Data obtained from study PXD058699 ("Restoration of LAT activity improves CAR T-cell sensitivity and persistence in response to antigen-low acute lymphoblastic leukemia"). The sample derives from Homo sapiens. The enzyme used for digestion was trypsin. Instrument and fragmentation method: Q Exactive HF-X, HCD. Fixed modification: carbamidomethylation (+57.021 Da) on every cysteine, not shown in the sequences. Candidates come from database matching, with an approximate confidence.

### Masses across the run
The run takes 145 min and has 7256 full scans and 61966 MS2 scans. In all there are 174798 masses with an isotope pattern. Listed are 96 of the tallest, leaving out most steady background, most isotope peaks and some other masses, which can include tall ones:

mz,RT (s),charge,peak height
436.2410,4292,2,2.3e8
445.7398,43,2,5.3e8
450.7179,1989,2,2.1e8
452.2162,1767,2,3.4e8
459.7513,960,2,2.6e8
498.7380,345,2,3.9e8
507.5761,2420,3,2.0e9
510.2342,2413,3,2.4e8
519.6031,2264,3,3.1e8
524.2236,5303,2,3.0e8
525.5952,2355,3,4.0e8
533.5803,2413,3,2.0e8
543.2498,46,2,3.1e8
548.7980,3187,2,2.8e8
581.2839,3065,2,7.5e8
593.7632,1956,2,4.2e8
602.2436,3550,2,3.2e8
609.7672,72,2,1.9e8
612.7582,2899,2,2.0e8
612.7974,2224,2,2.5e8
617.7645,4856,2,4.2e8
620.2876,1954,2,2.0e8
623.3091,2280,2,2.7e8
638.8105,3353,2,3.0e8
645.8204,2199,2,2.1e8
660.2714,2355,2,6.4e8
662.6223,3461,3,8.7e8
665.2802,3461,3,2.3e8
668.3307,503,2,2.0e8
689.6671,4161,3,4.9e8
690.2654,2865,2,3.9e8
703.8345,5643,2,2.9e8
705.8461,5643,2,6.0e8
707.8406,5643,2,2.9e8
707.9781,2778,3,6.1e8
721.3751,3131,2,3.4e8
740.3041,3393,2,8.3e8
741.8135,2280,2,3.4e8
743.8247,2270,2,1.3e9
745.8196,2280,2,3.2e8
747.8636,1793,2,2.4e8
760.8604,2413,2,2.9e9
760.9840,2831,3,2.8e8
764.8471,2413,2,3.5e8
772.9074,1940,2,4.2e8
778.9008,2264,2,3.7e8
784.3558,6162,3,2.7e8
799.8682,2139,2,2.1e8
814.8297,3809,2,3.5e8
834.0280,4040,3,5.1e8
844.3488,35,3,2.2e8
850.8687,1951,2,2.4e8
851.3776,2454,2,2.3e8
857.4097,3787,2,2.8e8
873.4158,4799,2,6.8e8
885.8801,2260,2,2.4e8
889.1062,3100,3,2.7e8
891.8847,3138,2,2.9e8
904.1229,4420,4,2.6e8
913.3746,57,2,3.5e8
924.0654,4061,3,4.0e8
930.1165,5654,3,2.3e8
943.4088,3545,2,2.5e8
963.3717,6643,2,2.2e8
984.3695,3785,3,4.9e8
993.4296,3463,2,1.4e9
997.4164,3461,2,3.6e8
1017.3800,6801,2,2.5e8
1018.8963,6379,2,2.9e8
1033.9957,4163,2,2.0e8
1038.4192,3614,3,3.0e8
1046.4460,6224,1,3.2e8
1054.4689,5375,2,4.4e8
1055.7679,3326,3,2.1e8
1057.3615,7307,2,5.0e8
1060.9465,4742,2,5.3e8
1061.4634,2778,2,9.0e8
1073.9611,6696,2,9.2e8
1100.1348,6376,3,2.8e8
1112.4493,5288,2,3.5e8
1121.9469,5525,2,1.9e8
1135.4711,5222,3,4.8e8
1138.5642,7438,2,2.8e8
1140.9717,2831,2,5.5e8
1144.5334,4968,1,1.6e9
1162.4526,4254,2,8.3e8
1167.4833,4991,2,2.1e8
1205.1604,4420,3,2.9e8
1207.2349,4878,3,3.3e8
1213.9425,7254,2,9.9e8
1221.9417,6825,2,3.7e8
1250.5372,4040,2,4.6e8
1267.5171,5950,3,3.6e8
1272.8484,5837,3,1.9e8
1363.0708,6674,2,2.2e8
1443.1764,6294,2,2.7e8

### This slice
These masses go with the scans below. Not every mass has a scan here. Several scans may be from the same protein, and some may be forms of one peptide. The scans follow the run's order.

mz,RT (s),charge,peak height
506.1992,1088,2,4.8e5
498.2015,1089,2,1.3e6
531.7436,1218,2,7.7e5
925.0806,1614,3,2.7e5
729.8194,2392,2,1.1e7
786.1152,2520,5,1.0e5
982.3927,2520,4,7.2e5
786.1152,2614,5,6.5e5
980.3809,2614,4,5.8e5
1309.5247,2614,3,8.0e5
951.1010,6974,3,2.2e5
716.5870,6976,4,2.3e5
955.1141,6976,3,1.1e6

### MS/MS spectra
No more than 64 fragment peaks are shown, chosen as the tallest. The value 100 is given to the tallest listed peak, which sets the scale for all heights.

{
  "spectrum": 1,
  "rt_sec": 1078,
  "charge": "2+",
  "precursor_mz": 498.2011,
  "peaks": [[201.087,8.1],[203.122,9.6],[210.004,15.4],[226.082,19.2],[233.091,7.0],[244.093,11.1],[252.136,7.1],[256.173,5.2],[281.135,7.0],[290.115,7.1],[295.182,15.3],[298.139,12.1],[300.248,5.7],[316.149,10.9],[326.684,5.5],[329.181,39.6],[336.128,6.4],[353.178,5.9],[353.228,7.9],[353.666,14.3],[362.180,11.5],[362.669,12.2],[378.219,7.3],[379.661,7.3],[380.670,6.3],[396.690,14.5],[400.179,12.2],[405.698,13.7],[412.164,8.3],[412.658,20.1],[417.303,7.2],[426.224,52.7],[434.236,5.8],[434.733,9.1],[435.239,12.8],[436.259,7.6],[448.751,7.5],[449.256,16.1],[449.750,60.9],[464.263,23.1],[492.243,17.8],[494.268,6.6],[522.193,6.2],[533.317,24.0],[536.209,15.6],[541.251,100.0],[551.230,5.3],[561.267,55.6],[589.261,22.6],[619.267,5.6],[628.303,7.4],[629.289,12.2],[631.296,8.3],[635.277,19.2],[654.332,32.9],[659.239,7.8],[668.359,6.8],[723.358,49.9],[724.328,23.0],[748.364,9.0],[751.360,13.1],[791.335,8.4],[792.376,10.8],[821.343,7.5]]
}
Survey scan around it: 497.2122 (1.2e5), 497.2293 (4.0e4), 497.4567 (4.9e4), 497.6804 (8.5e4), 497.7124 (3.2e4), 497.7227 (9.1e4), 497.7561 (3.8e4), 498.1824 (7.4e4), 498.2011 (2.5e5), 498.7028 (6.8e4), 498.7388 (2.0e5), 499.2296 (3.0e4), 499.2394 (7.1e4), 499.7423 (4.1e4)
Peptide candidates:
  SSS[Phospho]LDMNR[Label:13C(6)]	95%
From: RalBP1-associated Eps domain-containing protein 1 (REPS1, Q96D71)
Annotation:
| m/z | ion |
|---|---|
| 244.093 | b3-H3PO4 |
| 295.182 | y2 |
| 362.180 | y6-H3PO4++ |
| 405.698 | y7-H3PO4++ |
| 426.224 | y3 |
| 541.251 | y4 |
| 654.332 | y5 |
| 723.358 | y6-H3PO4 |
| 821.343 | y6 |

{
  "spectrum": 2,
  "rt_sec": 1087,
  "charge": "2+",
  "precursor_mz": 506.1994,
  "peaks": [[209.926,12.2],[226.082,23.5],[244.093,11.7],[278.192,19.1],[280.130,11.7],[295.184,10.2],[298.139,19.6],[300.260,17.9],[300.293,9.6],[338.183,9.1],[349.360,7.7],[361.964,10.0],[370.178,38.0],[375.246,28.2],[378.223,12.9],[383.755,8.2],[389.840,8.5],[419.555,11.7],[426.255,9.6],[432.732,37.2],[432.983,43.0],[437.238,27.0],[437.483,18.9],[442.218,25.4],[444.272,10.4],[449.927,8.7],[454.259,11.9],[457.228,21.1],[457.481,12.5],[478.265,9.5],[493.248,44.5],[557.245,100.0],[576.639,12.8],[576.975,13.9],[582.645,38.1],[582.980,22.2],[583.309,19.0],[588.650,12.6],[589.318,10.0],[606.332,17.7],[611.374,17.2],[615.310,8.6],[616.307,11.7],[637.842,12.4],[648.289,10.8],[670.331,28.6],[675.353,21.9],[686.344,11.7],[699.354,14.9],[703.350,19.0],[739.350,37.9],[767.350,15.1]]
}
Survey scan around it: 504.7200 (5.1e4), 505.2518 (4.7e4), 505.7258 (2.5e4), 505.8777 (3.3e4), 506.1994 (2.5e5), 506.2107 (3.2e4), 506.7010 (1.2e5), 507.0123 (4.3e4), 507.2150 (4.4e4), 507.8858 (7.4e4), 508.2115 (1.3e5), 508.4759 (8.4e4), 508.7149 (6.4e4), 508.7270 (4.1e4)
Against scan 1, the neutral mass is about 16.00 Da heavier. The peaks in common include that scan's y2. Shifted by that mass: scan 1's y3 to 442.218, y4 to 557.245, y5 to 670.331.
Peptide candidates:
  SSS[Phospho]LDM[Oxidation]NR[Label:13C(6)]	90%
From: RalBP1-associated Eps domain-containing protein 1 (REPS1, Q96D71)
Annotation:
| m/z | ion |
|---|---|
| 244.093 | b3-H3PO4 |
| 295.184 | y2 |
| 370.178 | y6-H3PO4++ |
| 442.218 | y3 |
| 493.248 | y4-CH4SO |
| 557.245 | y4 |
| 606.332 | y5-CH4SO |
| 670.331 | y5 |
| 739.350 | y6-H3PO4 |

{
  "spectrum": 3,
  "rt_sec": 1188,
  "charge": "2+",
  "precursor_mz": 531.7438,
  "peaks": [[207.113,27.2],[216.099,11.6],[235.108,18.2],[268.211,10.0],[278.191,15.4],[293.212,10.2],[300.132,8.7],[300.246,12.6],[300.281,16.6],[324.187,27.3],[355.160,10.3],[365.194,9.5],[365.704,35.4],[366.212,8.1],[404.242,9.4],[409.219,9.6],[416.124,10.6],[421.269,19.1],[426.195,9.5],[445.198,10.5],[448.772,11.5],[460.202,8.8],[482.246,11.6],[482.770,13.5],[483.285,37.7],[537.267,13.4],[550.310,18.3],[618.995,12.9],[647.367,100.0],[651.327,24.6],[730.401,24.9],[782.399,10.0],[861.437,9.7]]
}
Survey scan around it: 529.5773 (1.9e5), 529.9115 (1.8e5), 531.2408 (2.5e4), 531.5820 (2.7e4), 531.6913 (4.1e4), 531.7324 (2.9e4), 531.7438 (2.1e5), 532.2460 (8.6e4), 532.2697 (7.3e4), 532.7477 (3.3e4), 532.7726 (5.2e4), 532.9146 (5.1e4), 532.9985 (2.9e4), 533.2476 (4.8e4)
Peptide candidates:
  FST[Phospho]PEQAAK[Label:2H(4)]	99%
From: Heterogeneous nuclear ribonucleoprotein L (HNRNPL, P14866)
Annotation:
| m/z | ion |
|---|---|
| 207.113 | a2 |
| 235.108 | b2 |
| 293.212 | y3 |
| 324.187 | y6++ |
| 355.160 | PEQ internal |
| 365.704 | y7-H3PO4++ |
| 404.242 | y4-NH3 |
| 409.219 | y8-H3PO4++ |
| 416.124 | b3 |
| 421.269 | y4 |
| 426.195 | PEQA internal |
| 550.310 | y5 |
| 647.367 | y6 |
| 730.401 | y7-H3PO4 |

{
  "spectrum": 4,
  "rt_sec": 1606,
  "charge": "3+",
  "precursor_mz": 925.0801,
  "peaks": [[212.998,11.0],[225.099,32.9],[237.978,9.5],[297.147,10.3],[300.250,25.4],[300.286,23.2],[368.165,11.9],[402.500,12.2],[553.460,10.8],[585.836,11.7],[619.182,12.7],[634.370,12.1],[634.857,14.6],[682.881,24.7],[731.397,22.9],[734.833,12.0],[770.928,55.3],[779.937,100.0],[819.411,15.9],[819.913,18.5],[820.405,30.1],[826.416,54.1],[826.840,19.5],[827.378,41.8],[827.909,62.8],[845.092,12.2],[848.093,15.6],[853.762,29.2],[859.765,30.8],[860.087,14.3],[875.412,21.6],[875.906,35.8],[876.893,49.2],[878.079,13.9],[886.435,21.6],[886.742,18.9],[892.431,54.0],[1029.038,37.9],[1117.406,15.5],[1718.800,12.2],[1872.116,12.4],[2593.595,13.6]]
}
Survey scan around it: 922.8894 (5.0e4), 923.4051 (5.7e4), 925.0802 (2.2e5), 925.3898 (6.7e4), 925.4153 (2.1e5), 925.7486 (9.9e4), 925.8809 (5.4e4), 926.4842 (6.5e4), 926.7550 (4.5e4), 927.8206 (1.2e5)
Peptide candidates:
  SHS[Phospho]GTS[Phospho]PDNTAPPPPPPR[Label:13C(6)]PQPSHSR[Label:13C(6)]	55%
  S[Phospho]HSGTS[Phospho]PDNTAPPPPPPR[Label:13C(6)]PQPSHSR[Label:13C(6)]	15%
  SHSGT[Phospho]S[Phospho]PDNTAPPPPPPR[Label:13C(6)]PQPSHSR[Label:13C(6)]	5%
These differ only in where the modification sits.
From: RalBP1-associated Eps domain-containing protein 1 (REPS1, Q96D71), if the peptide is right
Annotation for the leading candidate:
| m/z | ion |
|---|---|
| 225.099 | b2 |
| 585.836 | y10++ |
| 619.182 | b6-H3PO4 |
| 682.881 | y12++ |
| 731.397 | y13++ |
| 770.928 | y14-H2O++ |
| 779.937 | y14++ |
| 892.431 | precursor-H3PO4+++ |
| 1029.038 | y19++ |
| 1117.406 | b11-H3PO4 |

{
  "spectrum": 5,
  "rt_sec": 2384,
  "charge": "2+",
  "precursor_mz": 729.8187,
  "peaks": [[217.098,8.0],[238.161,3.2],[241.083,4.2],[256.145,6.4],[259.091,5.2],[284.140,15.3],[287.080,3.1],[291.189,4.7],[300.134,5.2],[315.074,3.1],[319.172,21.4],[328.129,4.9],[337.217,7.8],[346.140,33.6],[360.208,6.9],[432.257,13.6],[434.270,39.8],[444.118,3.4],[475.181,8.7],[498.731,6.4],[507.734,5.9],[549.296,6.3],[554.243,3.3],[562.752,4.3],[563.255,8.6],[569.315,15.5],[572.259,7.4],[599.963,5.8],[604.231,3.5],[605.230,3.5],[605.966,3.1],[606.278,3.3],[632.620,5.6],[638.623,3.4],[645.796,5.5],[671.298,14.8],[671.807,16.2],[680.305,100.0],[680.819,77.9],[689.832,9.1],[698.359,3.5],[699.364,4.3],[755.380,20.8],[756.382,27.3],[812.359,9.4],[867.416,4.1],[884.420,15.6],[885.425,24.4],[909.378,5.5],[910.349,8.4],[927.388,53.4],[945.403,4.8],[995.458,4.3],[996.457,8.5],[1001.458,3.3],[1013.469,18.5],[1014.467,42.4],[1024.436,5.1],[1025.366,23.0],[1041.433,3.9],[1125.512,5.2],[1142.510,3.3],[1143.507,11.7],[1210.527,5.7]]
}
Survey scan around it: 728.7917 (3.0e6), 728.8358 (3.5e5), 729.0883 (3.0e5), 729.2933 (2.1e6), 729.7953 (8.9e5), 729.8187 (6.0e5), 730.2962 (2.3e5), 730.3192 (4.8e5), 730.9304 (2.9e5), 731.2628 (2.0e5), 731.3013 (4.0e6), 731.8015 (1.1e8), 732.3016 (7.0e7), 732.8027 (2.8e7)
Peptide candidates:
  R[Label:13C(6)]QS[Phospho]SSYDDPWK[Label:2H(4)]	80%
  R[Label:13C(6)]QSS[Phospho]SYDDPWK[Label:2H(4)]	10%
  R[Label:13C(6)]QSSS[Phospho]YDDPWK[Label:2H(4)]	5%
These differ only in where the modification sits.
From: RalBP1-associated Eps domain-containing protein 1 (REPS1, Q96D71)
Annotation for the leading candidate:
| m/z | ion |
|---|---|
| 291.189 | b2 |
| 337.217 | y2 |
| 360.208 | b3-H3PO4 |
| 434.270 | y3 |
| 549.296 | y4 |
| 680.819 | precursor-H3PO4++ |
| 812.359 | b7-H3PO4 |
| 910.349 | b7 |
| 927.388 | b8-H3PO4 |
| 1001.458 | y8 |
| 1024.436 | b9-H3PO4 |
| 1025.366 | b8 |
| 1210.527 | b10-H3PO4 |

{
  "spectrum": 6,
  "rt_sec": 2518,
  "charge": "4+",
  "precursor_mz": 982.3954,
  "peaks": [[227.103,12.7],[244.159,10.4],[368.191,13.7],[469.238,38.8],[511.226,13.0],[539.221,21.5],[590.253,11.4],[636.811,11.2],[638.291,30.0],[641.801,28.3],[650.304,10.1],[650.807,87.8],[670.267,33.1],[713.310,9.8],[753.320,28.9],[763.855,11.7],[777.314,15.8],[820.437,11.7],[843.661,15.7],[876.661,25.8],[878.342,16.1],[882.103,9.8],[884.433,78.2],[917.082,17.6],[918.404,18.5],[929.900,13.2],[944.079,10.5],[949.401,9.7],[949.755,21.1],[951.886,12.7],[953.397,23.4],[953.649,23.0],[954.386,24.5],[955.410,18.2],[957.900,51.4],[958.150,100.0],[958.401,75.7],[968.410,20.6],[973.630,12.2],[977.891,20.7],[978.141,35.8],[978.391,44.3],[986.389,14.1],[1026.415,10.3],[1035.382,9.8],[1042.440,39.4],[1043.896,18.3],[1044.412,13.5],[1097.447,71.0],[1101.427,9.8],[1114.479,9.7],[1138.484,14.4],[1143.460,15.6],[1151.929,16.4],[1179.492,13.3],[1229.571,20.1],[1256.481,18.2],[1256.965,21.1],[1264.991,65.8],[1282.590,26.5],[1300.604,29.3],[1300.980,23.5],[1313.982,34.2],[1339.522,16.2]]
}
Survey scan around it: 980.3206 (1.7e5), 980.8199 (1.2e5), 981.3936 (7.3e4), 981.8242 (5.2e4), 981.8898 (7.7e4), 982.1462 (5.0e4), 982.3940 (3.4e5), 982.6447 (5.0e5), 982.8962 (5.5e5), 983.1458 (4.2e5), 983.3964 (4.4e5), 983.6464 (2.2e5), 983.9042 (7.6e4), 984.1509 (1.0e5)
Peptide candidates:
  GSQEHVDSQEK[Label:2H(4)]APETDDS[Phospho]FSDVDCHSNQEDTGCK[Label:2H(4)]	95%
From: Protein PMS2CL (PMS2CL, Q68D20)
Annotation:
| m/z | ion |
|---|---|
| 227.103 | PE internal |
| 368.191 | y3 |
| 469.238 | y4 |
| 511.226 | a5 |
| 539.221 | b5 |
| 590.253 | y10++ |
| 638.291 | b6 |
| 641.801 | b12-H2O++ |
| 650.807 | b12++ |
| 670.267 | y11++ |
| 713.310 | y6 |
| 753.320 | b7 |
| 763.855 | b14++ |
| 777.314 | y13++ |
| 878.342 | y15++ |
| 951.886 | y16++ |
| 955.410 | y8 |
| 957.900 | precursor-H3PO4++++ |
| 958.150 | precursor-H3PO4++++ M+1 |
| 958.401 | precursor-H3PO4++++ M+2 |
| 968.410 | b9 |
| 977.891 | precursor-H2O++++ |
| 978.141 | precursor-NH3++++ |
| 978.391 | precursor-NH3++++ M+1 |
| 986.389 | y17-H3PO4++ |
| 1035.382 | y17++ |
| 1042.440 | y9 |
| 1043.896 | y18-H3PO4++ |
| 1097.447 | b10 |
| 1101.427 | y19-H3PO4++ |
| 1138.484 | b21-H3PO4++ |
| 1151.929 | y20-H3PO4++ |
| 1179.492 | y10 |
| 1229.571 | b11 |
| 1264.991 | y22-H3PO4++ |
| 1282.590 | b12-H2O |
| 1300.604 | b12 |
| 1313.982 | y22++ |
| 1339.522 | y11 |

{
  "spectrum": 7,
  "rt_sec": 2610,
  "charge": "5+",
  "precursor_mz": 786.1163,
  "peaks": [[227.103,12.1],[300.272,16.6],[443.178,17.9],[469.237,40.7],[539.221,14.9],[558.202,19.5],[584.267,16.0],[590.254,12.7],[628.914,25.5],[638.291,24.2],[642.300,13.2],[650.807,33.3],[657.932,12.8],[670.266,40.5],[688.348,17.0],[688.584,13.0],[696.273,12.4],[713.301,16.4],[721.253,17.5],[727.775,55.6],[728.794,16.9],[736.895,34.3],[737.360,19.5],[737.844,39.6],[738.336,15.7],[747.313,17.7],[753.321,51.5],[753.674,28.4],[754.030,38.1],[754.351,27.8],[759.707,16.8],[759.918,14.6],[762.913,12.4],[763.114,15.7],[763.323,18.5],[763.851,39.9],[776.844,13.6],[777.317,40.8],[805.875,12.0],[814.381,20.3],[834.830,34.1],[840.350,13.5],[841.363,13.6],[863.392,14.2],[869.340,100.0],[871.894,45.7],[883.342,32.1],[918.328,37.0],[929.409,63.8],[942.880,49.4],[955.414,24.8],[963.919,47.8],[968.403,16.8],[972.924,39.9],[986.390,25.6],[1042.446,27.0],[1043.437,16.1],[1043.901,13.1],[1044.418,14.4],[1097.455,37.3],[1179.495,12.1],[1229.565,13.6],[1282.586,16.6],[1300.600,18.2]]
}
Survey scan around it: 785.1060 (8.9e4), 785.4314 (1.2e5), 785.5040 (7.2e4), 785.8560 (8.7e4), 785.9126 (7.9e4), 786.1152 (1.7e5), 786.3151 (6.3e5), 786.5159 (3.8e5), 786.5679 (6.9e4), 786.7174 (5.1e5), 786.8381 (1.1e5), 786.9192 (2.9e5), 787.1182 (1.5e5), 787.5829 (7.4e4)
Same neutral mass as scan 6, in a different charge state, but 2 min later. A modification may sit on another residue here, which would move the fragments between the two sites. The peaks in common include that scan's y4, y6, y8, y9, y10, y10++, y11++ and y13++.
Peptide candidates:
  GSQEHVDSQEK[Label:2H(4)]APETDDSFS[Phospho]DVDCHSNQEDTGCK[Label:2H(4)]	99%
From: Protein PMS2CL (PMS2CL, Q68D20)
Annotation:
| m/z | ion |
|---|---|
| 227.103 | PE internal |
| 443.178 | PETD internal |
| 469.237 | y4 |
| 539.221 | b5 |
| 558.202 | PETDD internal |
| 584.267 | y5 |
| 590.254 | y10++ |
| 638.291 | b6 |
| 642.300 | b12-NH3++ |
| 650.807 | b12++ |
| 670.266 | y11++ |
| 696.273 | y6-NH3 |
| 713.301 | y6 |
| 727.775 | y12++ |
| 753.321 | b7 |
| 763.851 | b14++ |
| 777.317 | y13++ |
| 805.875 | b15-NH3++ |
| 814.381 | b15++ |
| 834.830 | y14++ |
| 840.350 | b8 |
| 841.363 | y7 |
| 863.392 | b16-NH3++ |
| 869.340 | y15-H3PO4++ |
| 871.894 | b16++ |
| 918.328 | y15++ |
| 929.409 | b17++ |
| 942.880 | y16-H3PO4++ |
| 955.414 | y8 |
| 963.919 | b18-H2O++ |
| 968.403 | b9 |
| 972.924 | b18++ |
| 986.390 | y17-H3PO4++ |
| 1042.446 | y9 |
| 1043.901 | y18-H3PO4++ |
| 1097.455 | b10 |
| 1179.495 | y10 |
| 1229.565 | b11 |
| 1282.586 | b12-H2O |
| 1300.600 | b12 |

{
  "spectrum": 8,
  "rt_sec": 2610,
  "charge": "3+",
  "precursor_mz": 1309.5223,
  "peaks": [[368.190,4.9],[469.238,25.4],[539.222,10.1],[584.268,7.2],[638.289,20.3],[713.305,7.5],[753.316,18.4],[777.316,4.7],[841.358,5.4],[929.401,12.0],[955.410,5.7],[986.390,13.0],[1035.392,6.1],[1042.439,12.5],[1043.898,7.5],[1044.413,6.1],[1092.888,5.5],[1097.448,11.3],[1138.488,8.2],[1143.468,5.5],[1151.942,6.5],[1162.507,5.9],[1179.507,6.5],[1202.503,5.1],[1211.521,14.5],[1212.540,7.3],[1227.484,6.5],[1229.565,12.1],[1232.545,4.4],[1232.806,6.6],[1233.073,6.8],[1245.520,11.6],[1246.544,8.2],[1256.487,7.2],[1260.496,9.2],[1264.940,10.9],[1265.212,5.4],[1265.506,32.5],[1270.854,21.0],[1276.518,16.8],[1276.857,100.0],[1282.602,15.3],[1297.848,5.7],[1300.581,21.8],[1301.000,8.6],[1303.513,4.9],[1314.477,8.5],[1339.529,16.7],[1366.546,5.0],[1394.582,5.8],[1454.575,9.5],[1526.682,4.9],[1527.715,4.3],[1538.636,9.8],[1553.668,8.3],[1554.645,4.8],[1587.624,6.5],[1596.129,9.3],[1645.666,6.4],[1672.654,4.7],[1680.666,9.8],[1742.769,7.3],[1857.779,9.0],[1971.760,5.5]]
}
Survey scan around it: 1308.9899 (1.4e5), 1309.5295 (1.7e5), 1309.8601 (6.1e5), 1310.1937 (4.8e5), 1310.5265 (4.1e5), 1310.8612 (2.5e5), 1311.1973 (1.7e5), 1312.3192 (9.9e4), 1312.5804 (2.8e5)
The same neutral mass as scan 7, at another charge and at about the same time. A modification may sit on another residue here, which would move the fragments between the two sites. Shared peaks include scan 7's y4, y5, y6, y7, y8, y9, y10 and y13++.
Peptide candidates:
  GSQEHVDSQEK[Label:2H(4)]APETDDS[Phospho]FSDVDCHSNQEDTGCK[Label:2H(4)]	50%
  GSQEHVDSQEK[Label:2H(4)]APETDDSFS[Phospho]DVDCHSNQEDTGCK[Label:2H(4)]	50%
These differ only in where the modification sits.
From: Protein PMS2CL (PMS2CL, Q68D20)
Annotation for the leading candidate:
| m/z | ion |
|---|---|
| 368.190 | y3 |
| 469.238 | y4 |
| 539.222 | b5 |
| 584.268 | y5 |
| 638.289 | b6 |
| 713.305 | y6 |
| 753.316 | b7 |
| 777.316 | y13++ |
| 841.358 | y7 |
| 929.401 | b17++ |
| 955.410 | y8 |
| 986.390 | y17-H3PO4++ |
| 1035.392 | y17++ |
| 1042.439 | y9 |
| 1043.898 | y18-H3PO4++ |
| 1092.888 | y18++ |
| 1097.448 | b10 |
| 1138.488 | b21-H3PO4++ |
| 1151.942 | y20-H3PO4++ |
| 1179.507 | y10 |
| 1212.540 | b11-NH3 |
| 1229.565 | b11 |
| 1245.520 | b23-H3PO4++ |
| 1276.857 | precursor-H3PO4+++ |
| 1282.602 | b12-H2O |
| 1300.581 | b12 |
| 1303.513 | precursor-H2O+++ |
| 1339.529 | y11 |
| 1366.546 | y24-H3PO4++ |
| 1454.575 | y12 |
| 1526.682 | b14 |
| 1538.636 | y27-H3PO4++ |
| 1587.624 | y27++ |
| 1596.129 | y28-H3PO4++ |
| 1645.666 | y29-H3PO4++ |
| 1680.666 | b30-H3PO4++ |
| 1742.769 | b16 |
| 1857.779 | b17 |
| 1971.760 | y17-H3PO4 |

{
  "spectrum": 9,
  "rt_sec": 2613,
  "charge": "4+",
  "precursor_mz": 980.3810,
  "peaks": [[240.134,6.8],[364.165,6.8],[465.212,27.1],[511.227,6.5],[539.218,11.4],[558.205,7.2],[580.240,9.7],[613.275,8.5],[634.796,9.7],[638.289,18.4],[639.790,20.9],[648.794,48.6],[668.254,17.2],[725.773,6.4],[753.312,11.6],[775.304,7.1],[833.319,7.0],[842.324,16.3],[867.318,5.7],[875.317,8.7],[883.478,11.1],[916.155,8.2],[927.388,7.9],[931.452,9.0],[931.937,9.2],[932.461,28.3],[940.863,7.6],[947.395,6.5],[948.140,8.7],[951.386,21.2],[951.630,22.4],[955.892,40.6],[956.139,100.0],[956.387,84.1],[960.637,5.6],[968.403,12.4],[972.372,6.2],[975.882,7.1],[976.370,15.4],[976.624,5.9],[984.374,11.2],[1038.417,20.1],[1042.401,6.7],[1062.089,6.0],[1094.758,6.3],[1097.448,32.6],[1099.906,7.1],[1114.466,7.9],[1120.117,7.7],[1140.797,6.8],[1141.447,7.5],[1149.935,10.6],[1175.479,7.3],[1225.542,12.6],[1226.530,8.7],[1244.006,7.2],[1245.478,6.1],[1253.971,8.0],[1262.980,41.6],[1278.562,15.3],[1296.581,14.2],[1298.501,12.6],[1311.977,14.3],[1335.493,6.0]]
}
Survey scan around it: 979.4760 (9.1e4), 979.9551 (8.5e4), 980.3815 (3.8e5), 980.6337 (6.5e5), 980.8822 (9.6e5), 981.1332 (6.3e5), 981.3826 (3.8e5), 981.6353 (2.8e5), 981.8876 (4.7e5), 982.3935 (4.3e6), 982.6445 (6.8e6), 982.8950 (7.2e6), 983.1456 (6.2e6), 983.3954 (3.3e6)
Compared with scan 7, the neutral mass is about 8.05 Da lighter. Recurring here: that scan's b5, b6, b7, b9 and b10.
Peptide candidates:
  GSQEHVDSQEKAPETDDSFS[Phospho]DVDCHSNQEDTGCK	90%
  GSQEHVDSQEKAPETDDS[Phospho]FSDVDCHSNQEDTGCK	5%
These differ only in where the modification sits.
From: Protein PMS2CL (PMS2CL, Q68D20)
Annotation for the leading candidate:
| m/z | ion |
|---|---|
| 364.165 | y3 |
| 465.212 | y4 |
| 511.227 | a5 |
| 539.218 | b5 |
| 558.205 | PETDD internal |
| 580.240 | y5 |
| 613.275 | b11++ |
| 638.289 | b6 |
| 639.790 | b12-H2O++ |
| 648.794 | b12++ |
| 668.254 | y11++ |
| 725.773 | y12++ |
| 753.312 | b7 |
| 775.304 | y13++ |
| 867.318 | y15-H3PO4++ |
| 927.388 | b17++ |
| 940.863 | y16-H3PO4++ |
| 951.386 | y8 |
| 955.892 | precursor-H3PO4++++ |
| 956.139 | precursor-H3PO4++++ M+1 |
| 956.387 | precursor-H3PO4++++ M+2 |
| 968.403 | b9 |
| 975.882 | precursor-H2O++++ |
| 984.374 | y25+++ |
| 1038.417 | y9 |
| 1097.448 | b10 |
| 1149.935 | y20-H3PO4++ |
| 1175.479 | y10 |
| 1225.542 | b11 |
| 1262.980 | y22-H3PO4++ |
| 1278.562 | b12-H2O |
| 1296.581 | b12 |
| 1298.501 | y23-H3PO4++ |
| 1311.977 | y22++ |
| 1335.493 | y11 |

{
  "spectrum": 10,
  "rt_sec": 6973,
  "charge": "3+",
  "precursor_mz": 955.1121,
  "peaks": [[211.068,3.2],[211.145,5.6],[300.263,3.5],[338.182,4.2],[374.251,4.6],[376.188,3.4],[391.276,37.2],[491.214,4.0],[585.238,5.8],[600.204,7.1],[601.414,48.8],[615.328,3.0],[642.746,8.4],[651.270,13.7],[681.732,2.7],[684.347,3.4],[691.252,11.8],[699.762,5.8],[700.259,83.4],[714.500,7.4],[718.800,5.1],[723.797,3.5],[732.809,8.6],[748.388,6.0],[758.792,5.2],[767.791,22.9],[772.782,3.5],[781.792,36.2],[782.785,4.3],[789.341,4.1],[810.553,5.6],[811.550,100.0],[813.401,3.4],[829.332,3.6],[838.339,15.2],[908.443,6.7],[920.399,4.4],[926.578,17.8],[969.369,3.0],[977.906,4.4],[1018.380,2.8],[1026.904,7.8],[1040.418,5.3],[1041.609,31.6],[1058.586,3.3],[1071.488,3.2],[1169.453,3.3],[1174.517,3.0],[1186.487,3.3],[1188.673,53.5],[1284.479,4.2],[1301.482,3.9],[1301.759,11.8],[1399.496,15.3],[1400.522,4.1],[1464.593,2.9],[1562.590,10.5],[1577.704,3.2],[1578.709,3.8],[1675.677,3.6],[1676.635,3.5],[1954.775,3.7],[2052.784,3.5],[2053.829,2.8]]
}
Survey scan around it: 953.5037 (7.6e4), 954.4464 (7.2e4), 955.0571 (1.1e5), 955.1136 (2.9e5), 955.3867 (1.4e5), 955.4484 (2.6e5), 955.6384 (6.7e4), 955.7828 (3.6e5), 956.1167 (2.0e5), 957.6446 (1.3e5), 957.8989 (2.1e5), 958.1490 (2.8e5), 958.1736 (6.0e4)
Peptide candidates:
  TVHR[Label:13C(6)]DS[Phospho]EEEDDYLFDDPLPIPLR[Label:13C(6)]	99%
From: Protein artemis (DCLRE1C, Q96SD1)
Annotation:
| m/z | ion |
|---|---|
| 211.145 | PL internal |
| 338.182 | b3 |
| 374.251 | y3-NH3 |
| 376.188 | LFD internal |
| 391.276 | y3 |
| 491.214 | LFDD internal |
| 585.238 | b9++ |
| 601.414 | y5 |
| 615.328 | b5 |
| 642.746 | b10++ |
| 651.270 | b11-H3PO4++ |
| 684.347 | b6-H3PO4 |
| 691.252 | b11-H2O++ |
| 700.259 | b11++ |
| 714.500 | y6 |
| 732.809 | b12-H3PO4++ |
| 772.782 | b12-H2O++ |
| 781.792 | b12++ |
| 789.341 | b13-H3PO4++ |
| 811.550 | y7 |
| 813.401 | b7-H3PO4 |
| 829.332 | b13-H2O++ |
| 838.339 | b13++ |
| 920.399 | b15-H3PO4++ |
| 926.578 | y8 |
| 969.369 | b15++ |
| 977.906 | b16-H3PO4++ |
| 1018.380 | b16-NH3++ |
| 1026.904 | b16++ |
| 1040.418 | b8 |
| 1041.609 | y9 |
| 1071.488 | b9-H3PO4 |
| 1169.453 | b9 |
| 1186.487 | b10-H3PO4 |
| 1188.673 | y10 |
| 1284.479 | b10 |
| 1301.759 | y11 |
| 1399.496 | b11 |
| 1464.593 | b12-H3PO4 |
| 1562.590 | b12 |
| 1577.704 | b13-H3PO4 |
| 1578.709 | b13-H3PO4 M+1 |
| 1675.677 | b13 |
| 1954.775 | b16-H3PO4 |
| 2052.784 | b16 |

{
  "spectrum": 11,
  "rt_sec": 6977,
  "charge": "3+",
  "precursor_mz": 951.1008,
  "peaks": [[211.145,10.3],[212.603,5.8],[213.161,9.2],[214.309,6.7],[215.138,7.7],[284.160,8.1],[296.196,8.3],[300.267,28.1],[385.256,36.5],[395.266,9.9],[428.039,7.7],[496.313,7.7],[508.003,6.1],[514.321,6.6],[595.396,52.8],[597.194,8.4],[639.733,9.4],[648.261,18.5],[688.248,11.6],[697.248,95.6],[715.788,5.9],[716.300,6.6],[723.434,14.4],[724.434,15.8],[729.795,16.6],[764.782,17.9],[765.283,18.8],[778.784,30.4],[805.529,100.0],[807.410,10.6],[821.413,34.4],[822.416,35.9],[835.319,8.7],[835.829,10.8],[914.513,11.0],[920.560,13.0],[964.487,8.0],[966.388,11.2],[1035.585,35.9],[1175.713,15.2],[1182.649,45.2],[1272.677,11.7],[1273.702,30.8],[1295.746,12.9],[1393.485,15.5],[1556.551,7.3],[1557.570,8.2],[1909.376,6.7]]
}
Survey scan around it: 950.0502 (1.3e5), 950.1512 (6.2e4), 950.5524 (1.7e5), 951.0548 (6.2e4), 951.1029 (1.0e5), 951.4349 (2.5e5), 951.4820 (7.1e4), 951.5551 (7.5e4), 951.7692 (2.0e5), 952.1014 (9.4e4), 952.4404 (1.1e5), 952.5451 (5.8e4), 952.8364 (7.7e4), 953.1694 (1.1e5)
Peptide candidates:
  TVHRDS[Phospho]EEEDDYLFDDPLPIPLR	70%
  T[Phospho]VHRDSEEEDDYLFDDPLPIPLR	15%
These differ only in where the modification sits.
From: Protein artemis (DCLRE1C, Q96SD1)
Annotation for the leading candidate:
| m/z | ion |
|---|---|
| 211.145 | PL internal |
| 385.256 | y3 |
| 595.396 | y5 |
| 639.733 | b10++ |
| 648.261 | b11-H3PO4++ |
| 688.248 | b11-H2O++ |
| 697.248 | b11++ |
| 729.795 | b12-H3PO4++ |
| 778.784 | b12++ |
| 805.529 | y7 |
| 835.319 | b13++ |
| 920.560 | y8 |
| 966.388 | b15++ |
| 1035.585 | y9 |
| 1182.649 | y10 |
| 1295.746 | y11 |
| 1393.485 | b11 |
| 1556.551 | b12 |

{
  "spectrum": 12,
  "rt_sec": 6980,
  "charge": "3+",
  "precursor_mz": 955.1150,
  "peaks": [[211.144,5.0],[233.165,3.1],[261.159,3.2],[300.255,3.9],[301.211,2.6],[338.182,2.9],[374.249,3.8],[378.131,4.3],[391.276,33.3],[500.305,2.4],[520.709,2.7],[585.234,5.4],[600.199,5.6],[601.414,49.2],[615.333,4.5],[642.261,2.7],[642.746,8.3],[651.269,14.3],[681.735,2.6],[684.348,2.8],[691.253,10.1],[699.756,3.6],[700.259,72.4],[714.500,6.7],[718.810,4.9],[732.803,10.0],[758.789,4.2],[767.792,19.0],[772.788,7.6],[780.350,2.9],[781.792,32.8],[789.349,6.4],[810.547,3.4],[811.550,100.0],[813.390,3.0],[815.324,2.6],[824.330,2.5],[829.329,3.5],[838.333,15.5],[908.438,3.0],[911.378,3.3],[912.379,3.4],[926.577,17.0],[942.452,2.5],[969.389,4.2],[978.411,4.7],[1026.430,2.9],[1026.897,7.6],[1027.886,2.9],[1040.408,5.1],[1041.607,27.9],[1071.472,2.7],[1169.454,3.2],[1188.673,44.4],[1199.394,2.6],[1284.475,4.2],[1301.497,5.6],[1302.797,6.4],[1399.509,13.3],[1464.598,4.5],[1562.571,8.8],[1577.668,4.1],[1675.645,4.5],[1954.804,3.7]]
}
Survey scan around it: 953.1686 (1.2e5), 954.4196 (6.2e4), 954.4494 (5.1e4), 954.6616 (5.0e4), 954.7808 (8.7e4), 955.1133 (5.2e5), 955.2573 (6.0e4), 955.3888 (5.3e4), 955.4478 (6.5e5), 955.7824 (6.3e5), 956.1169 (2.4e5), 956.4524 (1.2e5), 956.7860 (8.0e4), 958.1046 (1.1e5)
The same precursor as scan 10 and at about the same time. Shared peaks include that scan's b16++, y3, y5, y6, y7, y8, y9 and y10.
Peptide candidates:
  TVHR[Label:13C(6)]DS[Phospho]EEEDDYLFDDPLPIPLR[Label:13C(6)]	99%
From: Protein artemis (DCLRE1C, Q96SD1)
Annotation:
| m/z | ion |
|---|---|
| 211.144 | PL internal |
| 233.165 | LF-CO internal |
| 261.159 | LF internal |
| 301.211 | y5++ |
| 338.182 | b3 |
| 374.249 | y3-NH3 |
| 378.131 | FDD internal |
| 391.276 | y3 |
| 500.305 | b4 |
| 520.709 | b8++ |
| 585.234 | b9++ |
| 601.414 | y5 |
| 615.333 | b5 |
| 642.746 | b10++ |
| 651.269 | b11-H3PO4++ |
| 684.348 | b6-H3PO4 |
| 691.253 | b11-H2O++ |
| 700.259 | b11++ |
| 714.500 | y6 |
| 732.803 | b12-H3PO4++ |
| 772.788 | b12-H2O++ |
| 781.792 | b12++ |
| 789.349 | b13-H3PO4++ |
| 811.550 | y7 |
| 813.390 | b7-H3PO4 |
| 829.329 | b13-H2O++ |
| 838.333 | b13++ |
| 911.378 | b7 |
| 912.379 | b7 M+1 |
| 926.577 | y8 |
| 942.452 | b8-H3PO4 |
| 969.389 | b15++ |
| 1026.430 | b17-H3PO4++ |
| 1026.897 | b16++ |
| 1040.408 | b8 |
| 1041.607 | y9 |
| 1071.472 | b9-H3PO4 |
| 1169.454 | b9 |
| 1188.673 | y10 |
| 1284.475 | b10 |
| 1399.509 | b11 |
| 1464.598 | b12-H3PO4 |
| 1562.571 | b12 |
| 1577.668 | b13-H3PO4 |
| 1675.645 | b13 |
| 1954.804 | b16-H3PO4 |

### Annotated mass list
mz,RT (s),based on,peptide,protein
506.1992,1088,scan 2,SSS[Phospho]LDM[Oxidation]NR[Label:13C(6)],REPS1
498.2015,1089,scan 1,SSS[Phospho]LDMNR[Label:13C(6)],REPS1
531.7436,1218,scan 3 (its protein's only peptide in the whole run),FST[Phospho]PEQAAK[Label:2H(4)],HNRNPL (rests on one peptide)
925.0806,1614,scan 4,SHS[Phospho]GTS[Phospho]PDNTAPPPPPPR[Label:13C(6)]PQPSHSR[Label:13C(6)] (uncertain),"REPS1, if the peptide is right"
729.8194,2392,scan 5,R[Label:13C(6)]QS[Phospho]SSYDDPWK[Label:2H(4)] (site uncertain),REPS1
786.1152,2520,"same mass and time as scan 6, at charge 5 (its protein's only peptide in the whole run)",GSQEHVDSQEK[Label:2H(4)]APETDDS[Phospho]FSDVDCHSNQEDTGCK[Label:2H(4)],PMS2CL (rests on one peptide)
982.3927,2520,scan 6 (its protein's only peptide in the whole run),GSQEHVDSQEK[Label:2H(4)]APETDDS[Phospho]FSDVDCHSNQEDTGCK[Label:2H(4)],PMS2CL (rests on one peptide)
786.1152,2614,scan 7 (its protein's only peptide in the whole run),GSQEHVDSQEK[Label:2H(4)]APETDDSFS[Phospho]DVDCHSNQEDTGCK[Label:2H(4)],PMS2CL (rests on one peptide)
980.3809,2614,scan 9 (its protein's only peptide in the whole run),GSQEHVDSQEKAPETDDSFS[Phospho]DVDCHSNQEDTGCK (site uncertain),PMS2CL (rests on one peptide)
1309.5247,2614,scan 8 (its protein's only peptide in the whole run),GSQEHVDSQEK[Label:2H(4)]APETDDS[Phospho]FSDVDCHSNQEDTGCK[Label:2H(4)] (site uncertain),PMS2CL (rests on one peptide)
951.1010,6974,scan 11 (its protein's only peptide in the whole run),TVHRDS[Phospho]EEEDDYLFDDPLPIPLR (site uncertain),DCLRE1C (rests on one peptide)
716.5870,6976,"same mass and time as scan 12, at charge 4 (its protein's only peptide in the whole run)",TVHR[Label:13C(6)]DS[Phospho]EEEDDYLFDDPLPIPLR[Label:13C(6)],DCLRE1C (rests on one peptide)
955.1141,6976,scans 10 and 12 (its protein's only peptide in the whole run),TVHR[Label:13C(6)]DS[Phospho]EEEDDYLFDDPLPIPLR[Label:13C(6)],DCLRE1C (rests on one peptide)

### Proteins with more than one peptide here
- Scans 1, 2 and 5: 2 peptides of RalBP1-associated Eps domain-containing protein 1 (REPS1, Q96D71). These scans cover residues 270-280 and 560-567 of its 796 residues. Scan 4 may belong here too.